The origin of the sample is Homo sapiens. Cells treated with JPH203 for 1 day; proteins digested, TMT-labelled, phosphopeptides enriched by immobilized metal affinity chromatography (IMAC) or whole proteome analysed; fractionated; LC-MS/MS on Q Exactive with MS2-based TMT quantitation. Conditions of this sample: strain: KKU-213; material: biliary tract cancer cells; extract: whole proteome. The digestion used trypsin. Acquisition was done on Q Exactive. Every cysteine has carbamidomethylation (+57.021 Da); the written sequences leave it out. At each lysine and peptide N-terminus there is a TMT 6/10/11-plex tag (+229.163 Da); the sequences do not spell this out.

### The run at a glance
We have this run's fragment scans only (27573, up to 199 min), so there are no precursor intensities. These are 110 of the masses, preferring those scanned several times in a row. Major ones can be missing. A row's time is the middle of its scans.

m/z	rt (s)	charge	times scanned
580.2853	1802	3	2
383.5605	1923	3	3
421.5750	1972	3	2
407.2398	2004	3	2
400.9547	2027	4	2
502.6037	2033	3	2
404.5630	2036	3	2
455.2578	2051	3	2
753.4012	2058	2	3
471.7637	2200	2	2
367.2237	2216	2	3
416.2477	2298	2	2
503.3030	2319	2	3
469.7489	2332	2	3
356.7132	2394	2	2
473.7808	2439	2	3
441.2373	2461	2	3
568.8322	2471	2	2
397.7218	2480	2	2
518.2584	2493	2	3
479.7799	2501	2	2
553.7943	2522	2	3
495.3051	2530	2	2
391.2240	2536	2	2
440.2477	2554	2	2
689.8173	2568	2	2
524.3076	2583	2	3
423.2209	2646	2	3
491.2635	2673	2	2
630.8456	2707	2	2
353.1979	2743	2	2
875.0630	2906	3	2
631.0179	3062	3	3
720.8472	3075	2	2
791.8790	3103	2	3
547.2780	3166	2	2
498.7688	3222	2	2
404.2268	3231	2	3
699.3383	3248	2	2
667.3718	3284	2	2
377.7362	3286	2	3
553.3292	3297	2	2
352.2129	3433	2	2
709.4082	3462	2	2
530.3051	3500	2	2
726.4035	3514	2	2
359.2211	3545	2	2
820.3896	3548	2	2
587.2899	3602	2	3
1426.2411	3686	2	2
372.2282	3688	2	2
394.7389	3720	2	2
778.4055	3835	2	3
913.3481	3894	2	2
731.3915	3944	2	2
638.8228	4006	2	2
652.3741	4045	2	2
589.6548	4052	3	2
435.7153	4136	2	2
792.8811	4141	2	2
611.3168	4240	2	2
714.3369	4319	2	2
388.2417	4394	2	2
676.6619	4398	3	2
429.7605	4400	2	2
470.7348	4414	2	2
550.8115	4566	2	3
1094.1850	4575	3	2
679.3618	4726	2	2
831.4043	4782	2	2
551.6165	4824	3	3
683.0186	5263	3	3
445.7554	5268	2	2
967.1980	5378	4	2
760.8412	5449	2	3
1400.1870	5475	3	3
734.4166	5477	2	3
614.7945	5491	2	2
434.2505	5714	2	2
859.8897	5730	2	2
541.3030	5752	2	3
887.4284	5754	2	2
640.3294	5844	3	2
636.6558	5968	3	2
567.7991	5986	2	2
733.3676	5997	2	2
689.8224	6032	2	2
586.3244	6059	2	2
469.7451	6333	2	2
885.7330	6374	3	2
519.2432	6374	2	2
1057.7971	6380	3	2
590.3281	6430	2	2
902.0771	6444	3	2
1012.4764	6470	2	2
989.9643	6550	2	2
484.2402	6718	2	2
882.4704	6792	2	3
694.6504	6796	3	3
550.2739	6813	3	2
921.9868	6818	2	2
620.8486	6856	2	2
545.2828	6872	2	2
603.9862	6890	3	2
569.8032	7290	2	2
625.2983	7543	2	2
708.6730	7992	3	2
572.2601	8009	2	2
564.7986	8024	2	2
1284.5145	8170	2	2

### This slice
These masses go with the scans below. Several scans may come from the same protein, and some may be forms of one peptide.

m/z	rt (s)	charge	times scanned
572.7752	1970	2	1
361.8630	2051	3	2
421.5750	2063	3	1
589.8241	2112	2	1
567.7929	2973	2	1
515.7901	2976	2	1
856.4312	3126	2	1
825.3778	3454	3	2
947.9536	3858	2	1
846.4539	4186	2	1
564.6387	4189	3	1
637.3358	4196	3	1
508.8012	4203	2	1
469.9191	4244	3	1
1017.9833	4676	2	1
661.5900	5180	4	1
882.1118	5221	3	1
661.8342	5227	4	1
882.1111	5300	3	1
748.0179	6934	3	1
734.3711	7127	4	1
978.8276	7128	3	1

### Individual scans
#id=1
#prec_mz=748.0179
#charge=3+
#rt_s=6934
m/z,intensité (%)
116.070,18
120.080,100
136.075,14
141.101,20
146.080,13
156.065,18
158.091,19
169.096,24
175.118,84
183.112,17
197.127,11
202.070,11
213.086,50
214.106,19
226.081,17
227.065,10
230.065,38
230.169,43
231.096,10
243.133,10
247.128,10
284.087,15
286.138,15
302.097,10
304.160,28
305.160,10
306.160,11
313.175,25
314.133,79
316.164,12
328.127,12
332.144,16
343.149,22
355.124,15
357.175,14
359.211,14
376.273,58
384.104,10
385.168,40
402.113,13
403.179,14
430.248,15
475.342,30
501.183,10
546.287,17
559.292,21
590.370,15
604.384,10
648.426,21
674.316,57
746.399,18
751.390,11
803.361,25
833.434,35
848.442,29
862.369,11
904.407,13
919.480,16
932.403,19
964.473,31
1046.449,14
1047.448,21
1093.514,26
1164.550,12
Match: EAEDEENFEAPAFLNMR isolated at M+1
How sure: 99%
Close rivals: n/a
Fragment assignments: 175.118 (y1 +R); 306.160 (y2 +M); 751.390 (y6); 848.442 (y7 +P); 919.480 (y8 +A); 359.211 (b1 +E); 430.248 (b2 +A); 559.292 (b3 +E); 674.316 (b4 +D); 803.361 (b5 +E); 932.403 (b6 +E); 1046.449 (b7 +N); 158.091 (y1-17); 403.179 (y3-17); 904.407 (a6); 316.164 (internal PAF); 120.080 (immonium F); 230.169 (whole tag); 1047.448 (b7 isotope)

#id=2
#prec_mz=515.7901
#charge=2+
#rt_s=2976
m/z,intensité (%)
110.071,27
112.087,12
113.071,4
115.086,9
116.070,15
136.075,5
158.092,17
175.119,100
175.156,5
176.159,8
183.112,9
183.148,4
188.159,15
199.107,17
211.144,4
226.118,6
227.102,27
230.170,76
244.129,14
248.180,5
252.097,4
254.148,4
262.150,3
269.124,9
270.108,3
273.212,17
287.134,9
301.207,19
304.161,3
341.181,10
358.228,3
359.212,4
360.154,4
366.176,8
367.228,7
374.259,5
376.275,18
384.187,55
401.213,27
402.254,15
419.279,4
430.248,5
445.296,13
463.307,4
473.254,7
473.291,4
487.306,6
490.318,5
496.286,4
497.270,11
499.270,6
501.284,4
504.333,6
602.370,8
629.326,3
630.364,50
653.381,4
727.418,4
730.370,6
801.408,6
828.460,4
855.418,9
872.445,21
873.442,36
Match: ATDLPER
How sure: 98%
Close rivals: n/a
Fragment assignments: 175.119 (y1 +R); 304.161 (y2 +E); 401.213 (y3 +P); 629.326 (y5 +DL); 730.370 (y6 +T); 301.207 (b1 +A); 402.254 (b2 +T); 630.364 (b4 +DL); 727.418 (b5 +P); 158.092 (y1-17); 287.134 (y2-17); 384.187 (y3-17); 496.286 (y4-18); 497.270 (y4-17); 499.270 (b3-18); 273.212 (a1); 374.259 (a2); 602.370 (a4); 183.148 (internal LP-28); 199.107 (internal PE-28); 211.144 (internal LP); 227.102 (internal PE); 112.087 (immonium R-17); 230.170 (whole tag)

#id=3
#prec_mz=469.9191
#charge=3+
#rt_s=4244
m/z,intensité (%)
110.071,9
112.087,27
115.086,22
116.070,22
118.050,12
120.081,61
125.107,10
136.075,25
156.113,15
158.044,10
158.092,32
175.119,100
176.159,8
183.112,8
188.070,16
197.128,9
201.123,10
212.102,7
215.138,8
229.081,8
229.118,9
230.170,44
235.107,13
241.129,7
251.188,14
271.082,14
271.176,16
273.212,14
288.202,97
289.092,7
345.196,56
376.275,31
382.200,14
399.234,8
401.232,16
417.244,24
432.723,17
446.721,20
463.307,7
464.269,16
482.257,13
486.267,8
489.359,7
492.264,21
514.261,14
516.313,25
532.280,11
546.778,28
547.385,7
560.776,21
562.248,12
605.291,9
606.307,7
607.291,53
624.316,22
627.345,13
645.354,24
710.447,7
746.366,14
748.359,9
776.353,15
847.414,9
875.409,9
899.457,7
Match: DFDREVEIR
How sure: 99%
Close rivals: n/a
Fragment assignments: 175.119 (y1 +R); 288.202 (y2 +I); 417.244 (y3 +E); 516.313 (y4 +V); 645.354 (y5 +E); 401.232 (y6^2 +R); 532.280 (y8^2 +FD); 345.196 (b1 +D); 492.264 (b2 +F); 607.291 (b3 +D); 382.200 (b4^2 +R); 446.721 (b5^2 +E); 560.776 (b7^2 +VE); 158.092 (y1-17); 271.176 (y2-17); 399.234 (y3-18); 627.345 (y5-18); 899.457 (y7-17); 746.366 (b4-17); 875.409 (b5-17); 464.269 (a2); 201.123 (internal EV-28); 229.118 (internal EV); 514.261 (internal REVE); 112.087 (immonium R-17); 120.081 (immonium F); 230.170 (whole tag)

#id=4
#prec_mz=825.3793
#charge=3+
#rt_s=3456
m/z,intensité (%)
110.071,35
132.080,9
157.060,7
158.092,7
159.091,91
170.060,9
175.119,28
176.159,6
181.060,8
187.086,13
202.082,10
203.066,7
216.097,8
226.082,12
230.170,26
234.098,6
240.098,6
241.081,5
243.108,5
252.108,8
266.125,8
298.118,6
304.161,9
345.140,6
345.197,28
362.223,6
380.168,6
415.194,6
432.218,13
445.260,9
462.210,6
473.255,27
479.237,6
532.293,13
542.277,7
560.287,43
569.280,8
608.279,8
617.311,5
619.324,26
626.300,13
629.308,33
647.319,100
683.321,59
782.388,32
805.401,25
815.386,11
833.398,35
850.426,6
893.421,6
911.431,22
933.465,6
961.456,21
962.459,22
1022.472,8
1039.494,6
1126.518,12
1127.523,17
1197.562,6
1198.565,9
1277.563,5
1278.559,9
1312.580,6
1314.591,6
Match: DQSSWQNSDASQEVGGHQER
How sure: 99%
Close rivals: n/a
Fragment assignments: 175.119 (y1 +R); 304.161 (y2 +E); 432.218 (y3 +Q); 569.280 (y4 +H); 626.300 (y5 +G); 683.321 (y6 +G); 782.388 (y7 +V); 911.431 (y8 +E); 1039.494 (y9 +Q); 1126.518 (y10 +S); 1197.562 (y11 +A); 1312.580 (y12 +D); 345.197 (b1 +D); 473.255 (b2 +Q); 560.287 (b3 +S); 647.319 (b4 +S); 833.398 (b5 +W); 961.456 (b6 +Q); 1277.563 (b9 +NSD); 158.092 (y1-17); 415.194 (y3-17); 893.421 (y8-18); 1022.472 (y9-17); 542.277 (b3-18); 629.308 (b4-18); 815.386 (b5-18); 445.260 (a2); 532.293 (a3); 619.324 (a4); 805.401 (a5); 933.465 (a6); 202.082 (internal NS); 203.066 (internal SD); 216.097 (internal QS); 243.108 (internal QN); 252.108 (internal GGH); 266.125 (internal HQ); 345.140 (internal SQE); 380.168 (internal GGHQ); 110.071 (immonium H); 159.091 (immonium W); 230.170 (whole tag); 962.459 (b6 isotope)

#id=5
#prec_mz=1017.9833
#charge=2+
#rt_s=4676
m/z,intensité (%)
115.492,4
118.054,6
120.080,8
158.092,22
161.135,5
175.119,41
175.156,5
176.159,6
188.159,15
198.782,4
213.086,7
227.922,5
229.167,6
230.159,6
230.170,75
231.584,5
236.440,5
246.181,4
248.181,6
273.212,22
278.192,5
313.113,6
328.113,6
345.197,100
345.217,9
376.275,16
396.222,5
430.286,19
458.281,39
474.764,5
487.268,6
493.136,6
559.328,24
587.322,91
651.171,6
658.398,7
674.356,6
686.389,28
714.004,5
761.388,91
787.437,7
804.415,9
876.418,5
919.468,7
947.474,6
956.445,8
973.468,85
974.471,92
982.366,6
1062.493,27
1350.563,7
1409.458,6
Match: DLEVTCDPDSGGSQGLR
How sure: 99%
Close rivals: n/a
Fragment assignments: 175.119 (y1 +R); 674.356 (y7); 761.388 (y8 +S); 876.418 (y9 +D); 973.468 (y10 +P); 345.197 (b1 +D); 458.281 (b2 +L); 587.322 (b3 +E); 686.389 (b4 +V); 787.437 (b5 +T); 947.474 (b6 +C); 1062.493 (b7 +D); 158.092 (y1-17); 956.445 (y10-17); 430.286 (a2); 559.328 (a3); 658.398 (a4); 919.468 (a6); 213.086 (internal DP); 328.113 (internal DPD); 230.170 (whole tag); 974.471 (y10 isotope)

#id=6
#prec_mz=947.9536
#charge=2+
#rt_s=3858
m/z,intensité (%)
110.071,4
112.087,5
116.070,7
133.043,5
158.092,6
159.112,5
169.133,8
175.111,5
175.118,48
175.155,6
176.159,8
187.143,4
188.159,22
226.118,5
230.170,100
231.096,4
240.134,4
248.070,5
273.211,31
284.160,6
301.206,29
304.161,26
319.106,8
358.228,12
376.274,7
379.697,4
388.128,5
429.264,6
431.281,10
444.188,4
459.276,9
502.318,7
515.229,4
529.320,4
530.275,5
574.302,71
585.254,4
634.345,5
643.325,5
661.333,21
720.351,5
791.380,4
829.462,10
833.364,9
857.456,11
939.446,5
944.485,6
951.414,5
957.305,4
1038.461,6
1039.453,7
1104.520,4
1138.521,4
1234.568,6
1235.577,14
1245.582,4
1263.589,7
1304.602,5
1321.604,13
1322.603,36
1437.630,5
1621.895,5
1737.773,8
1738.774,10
Match: AGTDSPVSCASVTEER
How sure: 99%
Close rivals: n/a
Fragment assignments: 175.118 (y1 +R); 304.161 (y2 +E); 720.351 (y6); 791.380 (y7 +A); 951.414 (y8 +C); 1234.568 (y11 +PVS); 1321.604 (y12 +S); 301.206 (b1 +A); 358.228 (b2 +G); 459.276 (b3 +T); 574.302 (b4 +D); 661.333 (b5 +S); 857.456 (b7 +PV); 944.485 (b8 +S); 1104.520 (b9 +C); 158.092 (y1-17); 643.325 (b5-18); 273.211 (a1); 431.281 (a3); 829.462 (a7); 939.446 (precursor-17^2); 231.096 (internal TE); 248.070 (internal SC); 284.160 (internal SPV); 319.106 (internal SCA); 444.188 (internal PVSC); 515.229 (internal PVSCA); 112.087 (immonium R-17); 133.043 (immonium C(cam)); 230.170 (whole tag)

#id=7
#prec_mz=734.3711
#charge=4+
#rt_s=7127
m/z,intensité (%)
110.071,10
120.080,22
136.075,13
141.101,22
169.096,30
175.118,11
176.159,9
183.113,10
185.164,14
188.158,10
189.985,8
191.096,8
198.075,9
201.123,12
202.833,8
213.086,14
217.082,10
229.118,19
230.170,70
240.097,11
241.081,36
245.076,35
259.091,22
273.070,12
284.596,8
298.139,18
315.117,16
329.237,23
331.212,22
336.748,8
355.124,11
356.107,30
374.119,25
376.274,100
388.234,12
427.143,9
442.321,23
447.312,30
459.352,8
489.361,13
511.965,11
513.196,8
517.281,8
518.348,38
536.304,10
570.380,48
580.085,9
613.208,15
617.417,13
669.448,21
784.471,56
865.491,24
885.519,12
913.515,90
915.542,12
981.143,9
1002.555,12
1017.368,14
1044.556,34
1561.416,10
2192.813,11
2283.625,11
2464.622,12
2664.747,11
Match: VIQVDEMIVEEEEEEENERK
How sure: 99%
Close rivals: n/a
Fragment assignments: 376.274 (y1 +K); 331.212 (y3^2 +ER); 388.234 (y4^2 +N); 517.281 (y6^2 +EE); 329.237 (b1 +V); 442.321 (b2 +I); 570.380 (b3 +Q); 669.448 (b4 +V); 784.471 (b5 +D); 913.515 (b6 +E); 1044.556 (b7 +M); 885.519 (a6); 230.170 (whole tag)

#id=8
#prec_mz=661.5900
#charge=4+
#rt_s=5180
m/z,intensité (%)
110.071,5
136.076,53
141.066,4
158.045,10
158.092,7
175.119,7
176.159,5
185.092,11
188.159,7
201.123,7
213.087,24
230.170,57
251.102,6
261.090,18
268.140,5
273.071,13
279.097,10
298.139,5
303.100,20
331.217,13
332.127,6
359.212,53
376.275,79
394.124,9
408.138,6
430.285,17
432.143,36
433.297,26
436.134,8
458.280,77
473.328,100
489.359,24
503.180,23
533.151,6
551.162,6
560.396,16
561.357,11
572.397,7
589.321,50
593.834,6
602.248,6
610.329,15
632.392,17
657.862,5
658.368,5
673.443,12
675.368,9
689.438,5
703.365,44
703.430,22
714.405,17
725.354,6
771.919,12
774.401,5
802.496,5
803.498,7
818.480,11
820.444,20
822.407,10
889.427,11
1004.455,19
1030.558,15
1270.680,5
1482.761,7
Match: EVMNADDPDLQRPDEEAIK
How sure: 99%
Close rivals: n/a
Fragment assignments: 376.275 (y1 +K); 489.359 (y2 +I); 560.396 (y3 +A); 689.438 (y4 +E); 818.480 (y5 +E); 1030.558 (y7 +PD); 593.834 (y8^2 +R); 657.862 (y9^2 +Q); 714.405 (y10^2 +L); 771.919 (y11^2 +D); 820.444 (y12^2 +P); 359.212 (b1 +E); 458.280 (b2 +V); 589.321 (b3 +M); 703.365 (b4 +N); 774.401 (b5 +A); 889.427 (b6 +D); 1004.455 (b7 +D); 331.217 (a1); 430.285 (a2); 675.368 (a4); 185.092 (internal DP-28); 213.087 (internal DP); 610.329 (internal PDLQR); 230.170 (whole tag); 658.368 (y9^2 isotope)

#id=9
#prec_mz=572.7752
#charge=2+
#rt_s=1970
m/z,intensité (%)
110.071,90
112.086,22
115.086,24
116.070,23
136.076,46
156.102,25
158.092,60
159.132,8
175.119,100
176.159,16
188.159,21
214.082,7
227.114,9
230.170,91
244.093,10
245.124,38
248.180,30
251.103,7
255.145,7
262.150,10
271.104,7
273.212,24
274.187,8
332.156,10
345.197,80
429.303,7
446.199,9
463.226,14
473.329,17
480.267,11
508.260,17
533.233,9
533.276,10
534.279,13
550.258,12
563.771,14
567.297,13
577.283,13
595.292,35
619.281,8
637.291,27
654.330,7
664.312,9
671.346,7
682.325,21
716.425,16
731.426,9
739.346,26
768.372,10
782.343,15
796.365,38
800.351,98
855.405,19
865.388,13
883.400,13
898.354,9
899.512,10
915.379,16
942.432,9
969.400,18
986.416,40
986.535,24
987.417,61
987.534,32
Match: DYSSGGSSR
How sure: 99%
Close rivals: n/a
Fragment assignments: 175.119 (y1 +R); 262.150 (y2 +S); 463.226 (y5 +GGS); 550.258 (y6 +S); 637.291 (y7 +S); 800.351 (y8 +Y); 345.197 (b1 +D); 508.260 (b2 +Y); 595.292 (b3 +S); 682.325 (b4 +S); 739.346 (b5 +G); 796.365 (b6 +G); 883.400 (b7 +S); 158.092 (y1-17); 245.124 (y2-17); 332.156 (y3-17); 446.199 (y5-17); 533.233 (y6-17); 619.281 (y7-18); 782.343 (y8-18); 577.283 (b3-18); 664.312 (b4-18); 865.388 (b7-18); 480.267 (a2); 567.297 (a3); 654.330 (a4); 768.372 (a6); 855.405 (a7); 563.771 (precursor-18^2); 251.103 (internal YS); 112.086 (immonium R-17); 136.076 (immonium Y); 230.170 (whole tag)

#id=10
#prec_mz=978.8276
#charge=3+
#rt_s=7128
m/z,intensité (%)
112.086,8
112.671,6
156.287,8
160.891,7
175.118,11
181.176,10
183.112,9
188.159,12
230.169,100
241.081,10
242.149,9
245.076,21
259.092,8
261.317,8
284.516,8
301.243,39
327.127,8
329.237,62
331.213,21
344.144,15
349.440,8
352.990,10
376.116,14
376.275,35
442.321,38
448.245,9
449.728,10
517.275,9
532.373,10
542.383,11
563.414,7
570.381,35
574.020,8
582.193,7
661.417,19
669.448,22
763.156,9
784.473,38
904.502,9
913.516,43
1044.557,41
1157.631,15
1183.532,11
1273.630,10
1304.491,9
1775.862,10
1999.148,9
Same neutral mass as scan 7, in a different charge state and at about the same time. Recurring here: scan 7's b3, b4, b5, b6, b7, y1, y3^2 and y6^2.
Match: VIQVDEMIVEEEEEEENERK
How sure: 99%
Close rivals: n/a
Fragment assignments: 376.275 (y1 +K); 532.373 (y2 +R); 661.417 (y3 +E); 331.213 (y3^2); 904.502 (y5 +EN); 517.275 (y6^2 +E); 329.237 (b1 +V); 442.321 (b2 +I); 570.381 (b3 +Q); 669.448 (b4 +V); 784.473 (b5 +D); 913.516 (b6 +E); 1044.557 (b7 +M); 1157.631 (b8 +I); 301.243 (a1); 542.383 (a3); 241.081 (internal EE-18); 242.149 (internal IQ); 245.076 (internal DE); 259.092 (internal EE); 344.144 (internal VDE); 376.116 (internal DEM); 112.086 (immonium R-17); 230.169 (whole tag)

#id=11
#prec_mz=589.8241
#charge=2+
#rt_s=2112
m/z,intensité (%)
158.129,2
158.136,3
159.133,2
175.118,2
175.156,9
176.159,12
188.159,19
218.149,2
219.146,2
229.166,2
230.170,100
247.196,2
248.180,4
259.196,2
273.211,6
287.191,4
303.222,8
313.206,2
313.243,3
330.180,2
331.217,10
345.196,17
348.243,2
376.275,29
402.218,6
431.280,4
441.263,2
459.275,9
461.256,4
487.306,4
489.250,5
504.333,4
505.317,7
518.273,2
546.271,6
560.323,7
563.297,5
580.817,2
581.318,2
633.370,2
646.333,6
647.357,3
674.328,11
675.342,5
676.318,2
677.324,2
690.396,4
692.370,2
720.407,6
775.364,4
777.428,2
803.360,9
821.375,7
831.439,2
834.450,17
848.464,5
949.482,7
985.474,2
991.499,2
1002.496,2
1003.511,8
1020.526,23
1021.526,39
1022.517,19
Match: DGSGQEK
How sure: 99%
Close rivals: n/a
Fragment assignments: 376.275 (y1 +K); 505.317 (y2 +E); 633.370 (y3 +Q); 690.396 (y4 +G); 777.428 (y5 +S); 834.450 (y6 +G); 345.196 (b1 +D); 402.218 (b2 +G); 489.250 (b3 +S); 546.271 (b4 +G); 674.328 (b5 +Q); 487.306 (y2-18); 461.256 (a3); 518.273 (a4); 646.333 (a5); 580.817 (precursor-18^2); 230.170 (whole tag); 581.318 (precursor-18^2 isotope)

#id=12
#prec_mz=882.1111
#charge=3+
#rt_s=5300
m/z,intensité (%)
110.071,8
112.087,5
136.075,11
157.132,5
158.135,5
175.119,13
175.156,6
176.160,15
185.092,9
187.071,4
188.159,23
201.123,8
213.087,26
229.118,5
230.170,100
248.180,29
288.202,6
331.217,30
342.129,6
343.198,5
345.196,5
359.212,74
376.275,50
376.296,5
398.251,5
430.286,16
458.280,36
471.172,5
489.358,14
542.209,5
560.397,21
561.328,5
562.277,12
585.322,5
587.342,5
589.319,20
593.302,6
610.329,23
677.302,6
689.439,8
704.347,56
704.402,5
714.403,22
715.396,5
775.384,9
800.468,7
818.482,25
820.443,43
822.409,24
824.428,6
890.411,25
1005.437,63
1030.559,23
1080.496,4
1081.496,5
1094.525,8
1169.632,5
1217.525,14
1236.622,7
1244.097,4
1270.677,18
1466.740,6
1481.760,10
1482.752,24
Compared with scan 8, this peptide measures about 0.98 Da heavier. The peaks in common include that scan's y1, y2, y3, y4, y5, y7, y10^2 and y12^2. Shifted by that mass: that scan's b4 to 704.347, b5 to 775.384, b6 to 890.411, b7 to 1005.437.
Match: EVMN(+0.98)ADDPDLQRPDEEAIK
How sure: 99%
Close rivals: n/a
Fragment assignments: 376.275 (y1 +K); 489.358 (y2 +I); 560.397 (y3 +A); 689.439 (y4 +E); 818.482 (y5 +E); 1030.559 (y7 +PD); 714.403 (y10^2 +LQR); 820.443 (y12^2 +PD); 359.212 (b1 +E); 458.280 (b2 +V); 589.319 (b3 +M); 704.347 (b4 +N(+0.98)); 775.384 (b5 +A); 890.411 (b6 +D); 1005.437 (b7 +D); 1217.525 (b9 +PD); 800.468 (y5-18); 1169.632 (y8-17); 585.322 (y8-17^2); 331.217 (a1); 430.286 (a2); 561.328 (a3); 185.092 (internal DP-28); 187.071 (internal N(+0.98)A); 201.123 (internal DL-28); 213.087 (internal DP); 229.118 (internal DL); 342.129 (internal PDE); 398.251 (internal LQR); 471.172 (internal PDEE); 542.209 (internal PDEEA); 610.329 (internal PDLQR); 112.087 (immonium R-17); 230.170 (whole tag)

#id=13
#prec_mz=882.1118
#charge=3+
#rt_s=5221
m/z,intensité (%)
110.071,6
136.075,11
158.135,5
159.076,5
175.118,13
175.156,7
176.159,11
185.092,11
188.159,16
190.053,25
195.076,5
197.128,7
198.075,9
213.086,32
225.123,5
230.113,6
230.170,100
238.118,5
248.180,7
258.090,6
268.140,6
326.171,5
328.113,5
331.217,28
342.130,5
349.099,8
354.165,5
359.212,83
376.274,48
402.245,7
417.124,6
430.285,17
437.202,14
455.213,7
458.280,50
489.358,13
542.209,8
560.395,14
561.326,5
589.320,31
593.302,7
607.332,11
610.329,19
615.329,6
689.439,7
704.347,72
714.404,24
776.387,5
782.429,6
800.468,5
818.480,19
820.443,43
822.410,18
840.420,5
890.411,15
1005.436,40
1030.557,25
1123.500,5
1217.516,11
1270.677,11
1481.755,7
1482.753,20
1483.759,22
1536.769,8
The same precursor as scan 12. Recurring here: that scan's y1, y2, y3, y4, y5, y7, y10^2 and y12^2.
Match: EVMN(+0.98)ADDPDLQRPDEEAIK
How sure: 99%
Close rivals: n/a
Fragment assignments: 376.274 (y1 +K); 489.358 (y2 +I); 560.395 (y3 +A); 689.439 (y4 +E); 818.480 (y5 +E); 1030.557 (y7 +PD); 714.404 (y10^2 +LQR); 820.443 (y12^2 +PD); 359.212 (b1 +E); 458.280 (b2 +V); 589.320 (b3 +M); 704.347 (b4 +N(+0.98)); 890.411 (b6 +AD); 1005.436 (b7 +D); 1217.516 (b9 +PD); 800.468 (y5-18); 331.217 (a1); 430.285 (a2); 561.326 (a3); 185.092 (internal DP-28); 213.086 (internal DP); 326.171 (internal PDL); 328.113 (internal DDP); 342.130 (internal PDE); 417.124 (internal N(+0.98)ADD); 542.209 (internal PDEEA); 610.329 (internal PDLQR); 230.170 (whole tag)

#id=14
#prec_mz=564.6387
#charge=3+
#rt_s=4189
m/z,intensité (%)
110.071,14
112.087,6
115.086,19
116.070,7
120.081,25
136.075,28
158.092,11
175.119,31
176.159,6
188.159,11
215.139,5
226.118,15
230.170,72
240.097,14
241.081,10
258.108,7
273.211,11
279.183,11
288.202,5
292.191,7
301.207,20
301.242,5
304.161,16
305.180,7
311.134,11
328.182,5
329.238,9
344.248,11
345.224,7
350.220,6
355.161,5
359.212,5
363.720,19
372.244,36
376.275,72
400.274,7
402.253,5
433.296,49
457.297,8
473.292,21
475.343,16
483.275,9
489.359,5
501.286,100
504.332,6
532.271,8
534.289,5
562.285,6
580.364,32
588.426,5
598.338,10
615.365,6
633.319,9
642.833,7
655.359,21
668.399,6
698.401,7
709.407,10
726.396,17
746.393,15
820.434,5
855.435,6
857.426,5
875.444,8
Match: AAEPQEQEFGK
How sure: 99%
Close rivals: n/a
Fragment assignments: 376.275 (y1 +K); 433.296 (y2 +G); 580.364 (y3 +F); 709.407 (y4 +E); 301.207 (b1 +A); 372.244 (b2 +A); 501.286 (b3 +E); 598.338 (b4 +P); 726.396 (b5 +Q); 855.435 (b6 +E); 820.434 (y5-17); 483.275 (b3-18); 273.211 (a1); 344.248 (a2); 473.292 (a3); 698.401 (a5); 226.118 (internal PQ); 240.097 (internal QE-18); 258.108 (internal QE); 355.161 (internal EPQ); 120.081 (immonium F); 230.170 (whole tag)

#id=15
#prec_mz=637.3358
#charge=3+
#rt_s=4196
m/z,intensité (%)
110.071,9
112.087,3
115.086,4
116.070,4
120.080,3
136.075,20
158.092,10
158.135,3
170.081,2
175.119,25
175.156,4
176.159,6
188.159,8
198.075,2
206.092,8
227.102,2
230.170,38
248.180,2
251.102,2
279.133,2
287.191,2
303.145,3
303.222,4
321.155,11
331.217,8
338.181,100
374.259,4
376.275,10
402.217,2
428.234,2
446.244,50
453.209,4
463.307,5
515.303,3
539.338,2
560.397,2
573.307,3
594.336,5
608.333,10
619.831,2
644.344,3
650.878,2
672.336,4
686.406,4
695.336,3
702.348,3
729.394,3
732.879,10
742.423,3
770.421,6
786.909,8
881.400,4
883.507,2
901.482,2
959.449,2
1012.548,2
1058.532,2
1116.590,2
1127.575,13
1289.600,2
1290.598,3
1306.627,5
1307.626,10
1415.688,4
Match: TDPEKGEIEDYR
How sure: 99%
Close rivals: n/a
Fragment assignments: 175.119 (y1 +R); 338.181 (y2 +Y); 453.209 (y3 +D); 695.336 (y5 +IE); 881.400 (y7 +GE); 619.831 (y8^2 +K); 732.879 (y10^2 +PE); 331.217 (b1 +T); 446.244 (b2 +D); 672.336 (b4 +PE); 515.303 (b5^2 +K); 608.333 (b7^2 +GE); 729.394 (b9^2 +IE); 786.909 (b10^2 +D); 158.092 (y1-17); 321.155 (y2-17); 428.234 (b2-18); 303.222 (a1); 644.344 (a4); 227.102 (internal PE); 770.421 (internal PEKGE); 883.507 (internal PEKGEI); 112.087 (immonium R-17); 136.075 (immonium Y); 230.170 (whole tag)

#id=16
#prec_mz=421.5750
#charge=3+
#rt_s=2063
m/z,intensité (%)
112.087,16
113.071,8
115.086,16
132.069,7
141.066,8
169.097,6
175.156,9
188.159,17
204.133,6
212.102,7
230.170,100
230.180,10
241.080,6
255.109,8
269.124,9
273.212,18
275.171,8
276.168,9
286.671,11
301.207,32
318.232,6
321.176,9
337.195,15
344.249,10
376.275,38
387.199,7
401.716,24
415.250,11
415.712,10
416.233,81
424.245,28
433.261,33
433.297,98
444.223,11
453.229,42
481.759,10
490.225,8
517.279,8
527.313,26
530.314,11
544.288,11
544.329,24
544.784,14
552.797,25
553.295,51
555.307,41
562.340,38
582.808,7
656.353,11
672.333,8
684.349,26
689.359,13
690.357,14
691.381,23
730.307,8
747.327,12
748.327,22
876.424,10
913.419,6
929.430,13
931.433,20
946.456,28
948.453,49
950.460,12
Match: ADREEGK
How sure: 99%
Close rivals: n/a
Fragment assignments: 376.275 (y1 +K); 433.297 (y2 +G); 562.340 (y3 +E); 691.381 (y4 +E); 424.245 (y5^2 +R); 481.759 (y6^2 +D); 301.207 (b1 +A); 416.233 (b2 +D); 286.671 (b3^2 +R); 415.712 (b5^2 +EE); 444.223 (b6^2 +G); 544.329 (y3-18); 555.307 (b3-17); 684.349 (b4-17); 273.212 (a1); 112.087 (immonium R-17); 230.170 (whole tag)

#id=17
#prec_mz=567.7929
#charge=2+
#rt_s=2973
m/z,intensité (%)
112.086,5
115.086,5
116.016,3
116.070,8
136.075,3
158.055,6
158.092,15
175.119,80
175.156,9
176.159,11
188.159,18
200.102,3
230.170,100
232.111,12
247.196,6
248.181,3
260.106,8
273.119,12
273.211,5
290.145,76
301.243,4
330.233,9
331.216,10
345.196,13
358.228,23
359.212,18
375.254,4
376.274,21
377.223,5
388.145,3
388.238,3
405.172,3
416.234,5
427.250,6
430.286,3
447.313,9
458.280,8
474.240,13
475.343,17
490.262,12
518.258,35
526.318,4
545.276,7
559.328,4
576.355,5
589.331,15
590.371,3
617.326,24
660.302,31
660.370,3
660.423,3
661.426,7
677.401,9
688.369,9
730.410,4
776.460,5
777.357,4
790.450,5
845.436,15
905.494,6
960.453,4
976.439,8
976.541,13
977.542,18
Match: QCVIDDR
How sure: 99%
Close rivals: n/a
Fragment assignments: 175.119 (y1 +R); 290.145 (y2 +D); 405.172 (y3 +D); 777.357 (y6 +CVI); 358.228 (b1 +Q); 518.258 (b2 +C); 617.326 (b3 +V); 730.410 (b4 +I); 845.436 (b5 +D); 158.092 (y1-17); 273.119 (y2-17); 388.145 (y3-17); 330.233 (a1); 490.262 (a2); 589.331 (a3); 232.111 (internal CV-28); 260.106 (internal CV); 112.086 (immonium R-17); 230.170 (whole tag)

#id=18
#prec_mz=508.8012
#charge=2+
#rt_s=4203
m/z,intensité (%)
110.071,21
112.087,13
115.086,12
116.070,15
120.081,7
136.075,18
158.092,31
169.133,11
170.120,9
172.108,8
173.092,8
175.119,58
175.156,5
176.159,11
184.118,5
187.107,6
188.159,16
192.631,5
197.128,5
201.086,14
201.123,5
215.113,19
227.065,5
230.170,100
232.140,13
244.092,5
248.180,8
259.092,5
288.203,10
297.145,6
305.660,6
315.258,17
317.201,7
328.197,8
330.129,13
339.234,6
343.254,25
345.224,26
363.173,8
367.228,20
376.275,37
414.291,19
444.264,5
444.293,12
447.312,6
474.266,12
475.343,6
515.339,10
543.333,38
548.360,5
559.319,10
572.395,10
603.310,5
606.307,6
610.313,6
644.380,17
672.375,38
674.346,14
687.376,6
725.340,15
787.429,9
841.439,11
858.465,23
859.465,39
Match: LAEELGR
How sure: 85%
Close rivals: other (15%)
Fragment assignments: 175.119 (y1 +R); 232.140 (y2 +G); 345.224 (y3 +L); 474.266 (y4 +E); 603.310 (y5 +E); 674.346 (y6 +A); 343.254 (b1 +L); 414.291 (b2 +A); 543.333 (b3 +E); 672.375 (b4 +E); 158.092 (y1-17); 215.113 (y2-17); 328.197 (y3-17); 315.258 (a1); 515.339 (a3); 644.380 (a4); 330.129 (internal AEE); 112.087 (immonium R-17); 230.170 (whole tag)

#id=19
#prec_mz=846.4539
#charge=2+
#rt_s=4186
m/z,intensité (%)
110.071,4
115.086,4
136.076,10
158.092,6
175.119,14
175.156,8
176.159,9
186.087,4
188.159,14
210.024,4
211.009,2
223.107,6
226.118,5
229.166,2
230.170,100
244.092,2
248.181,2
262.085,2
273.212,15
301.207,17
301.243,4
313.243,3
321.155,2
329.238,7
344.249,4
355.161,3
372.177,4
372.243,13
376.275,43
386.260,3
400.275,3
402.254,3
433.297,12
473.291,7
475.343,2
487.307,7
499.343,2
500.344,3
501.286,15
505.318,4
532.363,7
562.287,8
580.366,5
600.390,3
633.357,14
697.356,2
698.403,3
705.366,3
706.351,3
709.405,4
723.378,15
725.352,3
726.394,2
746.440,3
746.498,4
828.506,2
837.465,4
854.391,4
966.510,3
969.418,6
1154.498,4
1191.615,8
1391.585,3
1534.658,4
The same neutral mass as scan 14, in a different charge state and at about the same time. Shared peaks include scan 14's b1, b2, b3, b5, y1, y2, y3 and y4.
Match: AAEPQEQEFGK
How sure: 99%
Close rivals: n/a
Fragment assignments: 376.275 (y1 +K); 433.297 (y2 +G); 580.366 (y3 +F); 709.405 (y4 +E); 837.465 (y5 +Q); 966.510 (y6 +E); 1191.615 (y8 +PQ); 301.207 (b1 +A); 372.243 (b2 +A); 501.286 (b3 +E); 726.394 (b5 +PQ); 273.212 (a1); 344.249 (a2); 473.291 (a3); 698.403 (a5); 355.161 (internal EPQ); 230.170 (whole tag)

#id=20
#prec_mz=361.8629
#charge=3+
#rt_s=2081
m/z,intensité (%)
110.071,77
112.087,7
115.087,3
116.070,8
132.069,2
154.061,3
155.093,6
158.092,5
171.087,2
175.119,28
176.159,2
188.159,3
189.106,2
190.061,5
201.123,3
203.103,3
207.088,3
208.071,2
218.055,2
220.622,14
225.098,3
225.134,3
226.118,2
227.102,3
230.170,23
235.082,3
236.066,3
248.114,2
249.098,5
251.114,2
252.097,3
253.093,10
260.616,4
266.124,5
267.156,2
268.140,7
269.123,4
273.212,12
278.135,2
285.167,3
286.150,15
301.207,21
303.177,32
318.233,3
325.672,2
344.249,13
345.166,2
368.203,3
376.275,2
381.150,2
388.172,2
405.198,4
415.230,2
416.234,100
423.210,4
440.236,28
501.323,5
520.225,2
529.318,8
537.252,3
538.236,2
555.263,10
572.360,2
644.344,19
Match: ADLDHQR
How sure: 99%
Close rivals: n/a
Fragment assignments: 175.119 (y1 +R); 303.177 (y2 +Q); 440.236 (y3 +H); 220.622 (y3^2); 555.263 (y4 +D); 278.135 (y4^2); 301.207 (b1 +A); 416.234 (b2 +D); 529.318 (b3 +L); 644.344 (b4 +D); 158.092 (y1-17); 285.167 (y2-18); 286.150 (y2-17); 423.210 (y3-17); 537.252 (y4-18); 538.236 (y4-17); 325.672 (y5-18^2); 273.212 (a1); 501.323 (a3); 225.098 (internal DH-28); 253.093 (internal DH); 266.124 (internal HQ); 381.150 (internal DHQ); 110.071 (immonium H); 112.087 (immonium R-17); 230.170 (whole tag)

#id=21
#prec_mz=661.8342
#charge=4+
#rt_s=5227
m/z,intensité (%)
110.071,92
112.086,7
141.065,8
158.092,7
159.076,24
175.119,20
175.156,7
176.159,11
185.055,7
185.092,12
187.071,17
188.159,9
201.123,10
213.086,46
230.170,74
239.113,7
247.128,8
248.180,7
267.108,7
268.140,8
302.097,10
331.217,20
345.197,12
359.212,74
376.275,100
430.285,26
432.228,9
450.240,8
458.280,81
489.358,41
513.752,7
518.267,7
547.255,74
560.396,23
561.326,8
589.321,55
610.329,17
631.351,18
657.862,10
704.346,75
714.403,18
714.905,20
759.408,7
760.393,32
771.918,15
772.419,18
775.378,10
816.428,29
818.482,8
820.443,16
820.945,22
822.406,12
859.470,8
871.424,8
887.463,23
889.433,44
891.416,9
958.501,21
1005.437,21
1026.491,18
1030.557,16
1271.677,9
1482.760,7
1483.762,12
Same neutral mass as scan 12, at another charge. The peaks in common include scan 12's b7, y1, y2, y3, y5, y7, y10^2 and y12^2.
Match: EVMN(+0.98)ADDPDLQRPDEEAIK
How sure: 99%
Close rivals: n/a
Fragment assignments: 376.275 (y1 +K); 489.358 (y2 +I); 560.396 (y3 +A); 818.482 (y5 +EE); 1030.557 (y7 +PD); 657.862 (y9^2 +QR); 714.403 (y10^2 +L); 771.918 (y11^2 +D); 820.443 (y12^2 +P); 359.212 (b1 +E); 458.280 (b2 +V); 589.321 (b3 +M); 704.346 (b4 +N(+0.98)); 775.378 (b5 +A); 1005.437 (b7 +DD); 331.217 (a1); 430.285 (a2); 561.326 (a3); 159.076 (internal N(+0.98)A-28); 185.092 (internal DP-28); 187.071 (internal N(+0.98)A); 213.086 (internal DP); 302.097 (internal N(+0.98)AD); 610.329 (internal PDLQR); 112.086 (immonium R-17); 230.170 (whole tag); 714.905 (y10^2 isotope); 772.419 (y11^2 isotope); 820.945 (y12^2 isotope)

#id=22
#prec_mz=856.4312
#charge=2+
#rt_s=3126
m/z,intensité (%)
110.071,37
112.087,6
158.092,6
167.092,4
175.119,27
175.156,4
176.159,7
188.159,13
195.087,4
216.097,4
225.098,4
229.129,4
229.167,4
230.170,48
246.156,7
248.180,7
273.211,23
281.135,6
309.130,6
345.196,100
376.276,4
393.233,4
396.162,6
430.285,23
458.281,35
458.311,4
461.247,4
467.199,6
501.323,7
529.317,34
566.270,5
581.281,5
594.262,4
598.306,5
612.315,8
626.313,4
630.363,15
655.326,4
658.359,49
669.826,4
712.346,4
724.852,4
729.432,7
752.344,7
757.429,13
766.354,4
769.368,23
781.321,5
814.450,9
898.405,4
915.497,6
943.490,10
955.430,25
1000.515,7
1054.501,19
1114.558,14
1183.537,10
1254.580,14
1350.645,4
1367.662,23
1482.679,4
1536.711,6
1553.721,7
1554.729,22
Match: DLAEVGEGGGHSQAR
How sure: 99%
Close rivals: n/a
Fragment assignments: 175.119 (y1 +R); 246.156 (y2 +A); 461.247 (y4 +SQ); 598.306 (y5 +H); 655.326 (y6 +G); 712.346 (y7 +G); 769.368 (y8 +G); 898.405 (y9 +E); 955.430 (y10 +G); 1054.501 (y11 +V); 1183.537 (y12 +E); 1254.580 (y13 +A); 1367.662 (y14 +L); 345.196 (b1 +D); 458.281 (b2 +L); 529.317 (b3 +A); 658.359 (b4 +E); 757.429 (b5 +V); 814.450 (b6 +G); 943.490 (b7 +E); 1000.515 (b8 +G); 1114.558 (b10 +GG); 626.313 (b11^2 +H); 669.826 (b12^2 +S); 158.092 (y1-17); 229.129 (y2-17); 581.281 (y5-17); 752.344 (y8-17); 1350.645 (y14-17); 724.852 (b13-18^2); 430.285 (a2); 501.323 (a3); 630.363 (a4); 729.432 (a5); 915.497 (a7); 167.092 (internal GH-28); 195.087 (internal GH); 216.097 (internal SQ); 225.098 (internal HS); 309.130 (internal GGGH); 110.071 (immonium H); 112.087 (immonium R-17); 230.170 (whole tag)

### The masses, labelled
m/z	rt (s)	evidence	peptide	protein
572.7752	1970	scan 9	DYSSGGSSR	TNKS1BP1
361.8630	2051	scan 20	ADLDHQR	RRAS2
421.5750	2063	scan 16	ADREEGK	PQBP1
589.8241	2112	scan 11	DGSGQEK	RRAS2
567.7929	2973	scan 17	QCVIDDR	RRAS2
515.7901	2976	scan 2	ATDLPER	SUPT6H
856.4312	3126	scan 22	DLAEVGEGGGHSQAR	TNKS1BP1
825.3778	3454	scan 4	DQSSWQNSDASQEVGGHQER	TNKS1BP1
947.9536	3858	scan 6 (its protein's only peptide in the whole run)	AGTDSPVSCASVTEER	CDCA2 (rests on one peptide)
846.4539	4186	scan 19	AAEPQEQEFGK	TNKS1BP1
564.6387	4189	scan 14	AAEPQEQEFGK	TNKS1BP1
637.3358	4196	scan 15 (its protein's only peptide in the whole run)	TDPEKGEIEDYR	PNPT1 (rests on one peptide)
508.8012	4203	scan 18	LAEELGR	-
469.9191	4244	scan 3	DFDREVEIR	CDCA8
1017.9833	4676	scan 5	DLEVTCDPDSGGSQGLR	TNKS1BP1
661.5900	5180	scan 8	EVMNADDPDLQRPDEEAIK	SNW1
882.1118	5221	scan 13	EVMN(+0.98)ADDPDLQRPDEEAIK	SNW1
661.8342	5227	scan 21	EVMN(+0.98)ADDPDLQRPDEEAIK	SNW1
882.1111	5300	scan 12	EVMN(+0.98)ADDPDLQRPDEEAIK	SNW1
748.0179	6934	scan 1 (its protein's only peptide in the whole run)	EAEDEENFEAPAFLNMR isolated at M+1	CDCA2 (rests on one peptide)
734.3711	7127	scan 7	VIQVDEMIVEEEEEEENERK	CDCA8
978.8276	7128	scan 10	VIQVDEMIVEEEEEEENERK	CDCA8

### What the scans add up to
- Scans 1 and 6: 2 peptides of Cell division cycle-associated protein 2 (CDCA2, Q69YH5). These scans cover residues 372-388 and 706-721 of its 1023 residues.
- Scans 3, 7 and 10: 2 peptides of Borealin (CDCA8, Q53HL2). These scans cover residues 27-35 and 116-135 of its 280 residues.
- Scans 4, 5, 9, 14, 19 and 22: 5 peptides of 182 kDa tankyrase-1-binding protein (TNKS1BP1, Q9C0C2). These scans cover residues 944-954, 960-968, 1044-1063, 1237-1251 and 1319-1335 of its 1729 residues.
- Scans 11, 17 and 20: 3 peptides of Ras-related protein R-Ras2 (RRAS2, P62070). These scans cover residues 8-14, 54-60 and 129-135 of its 204 residues.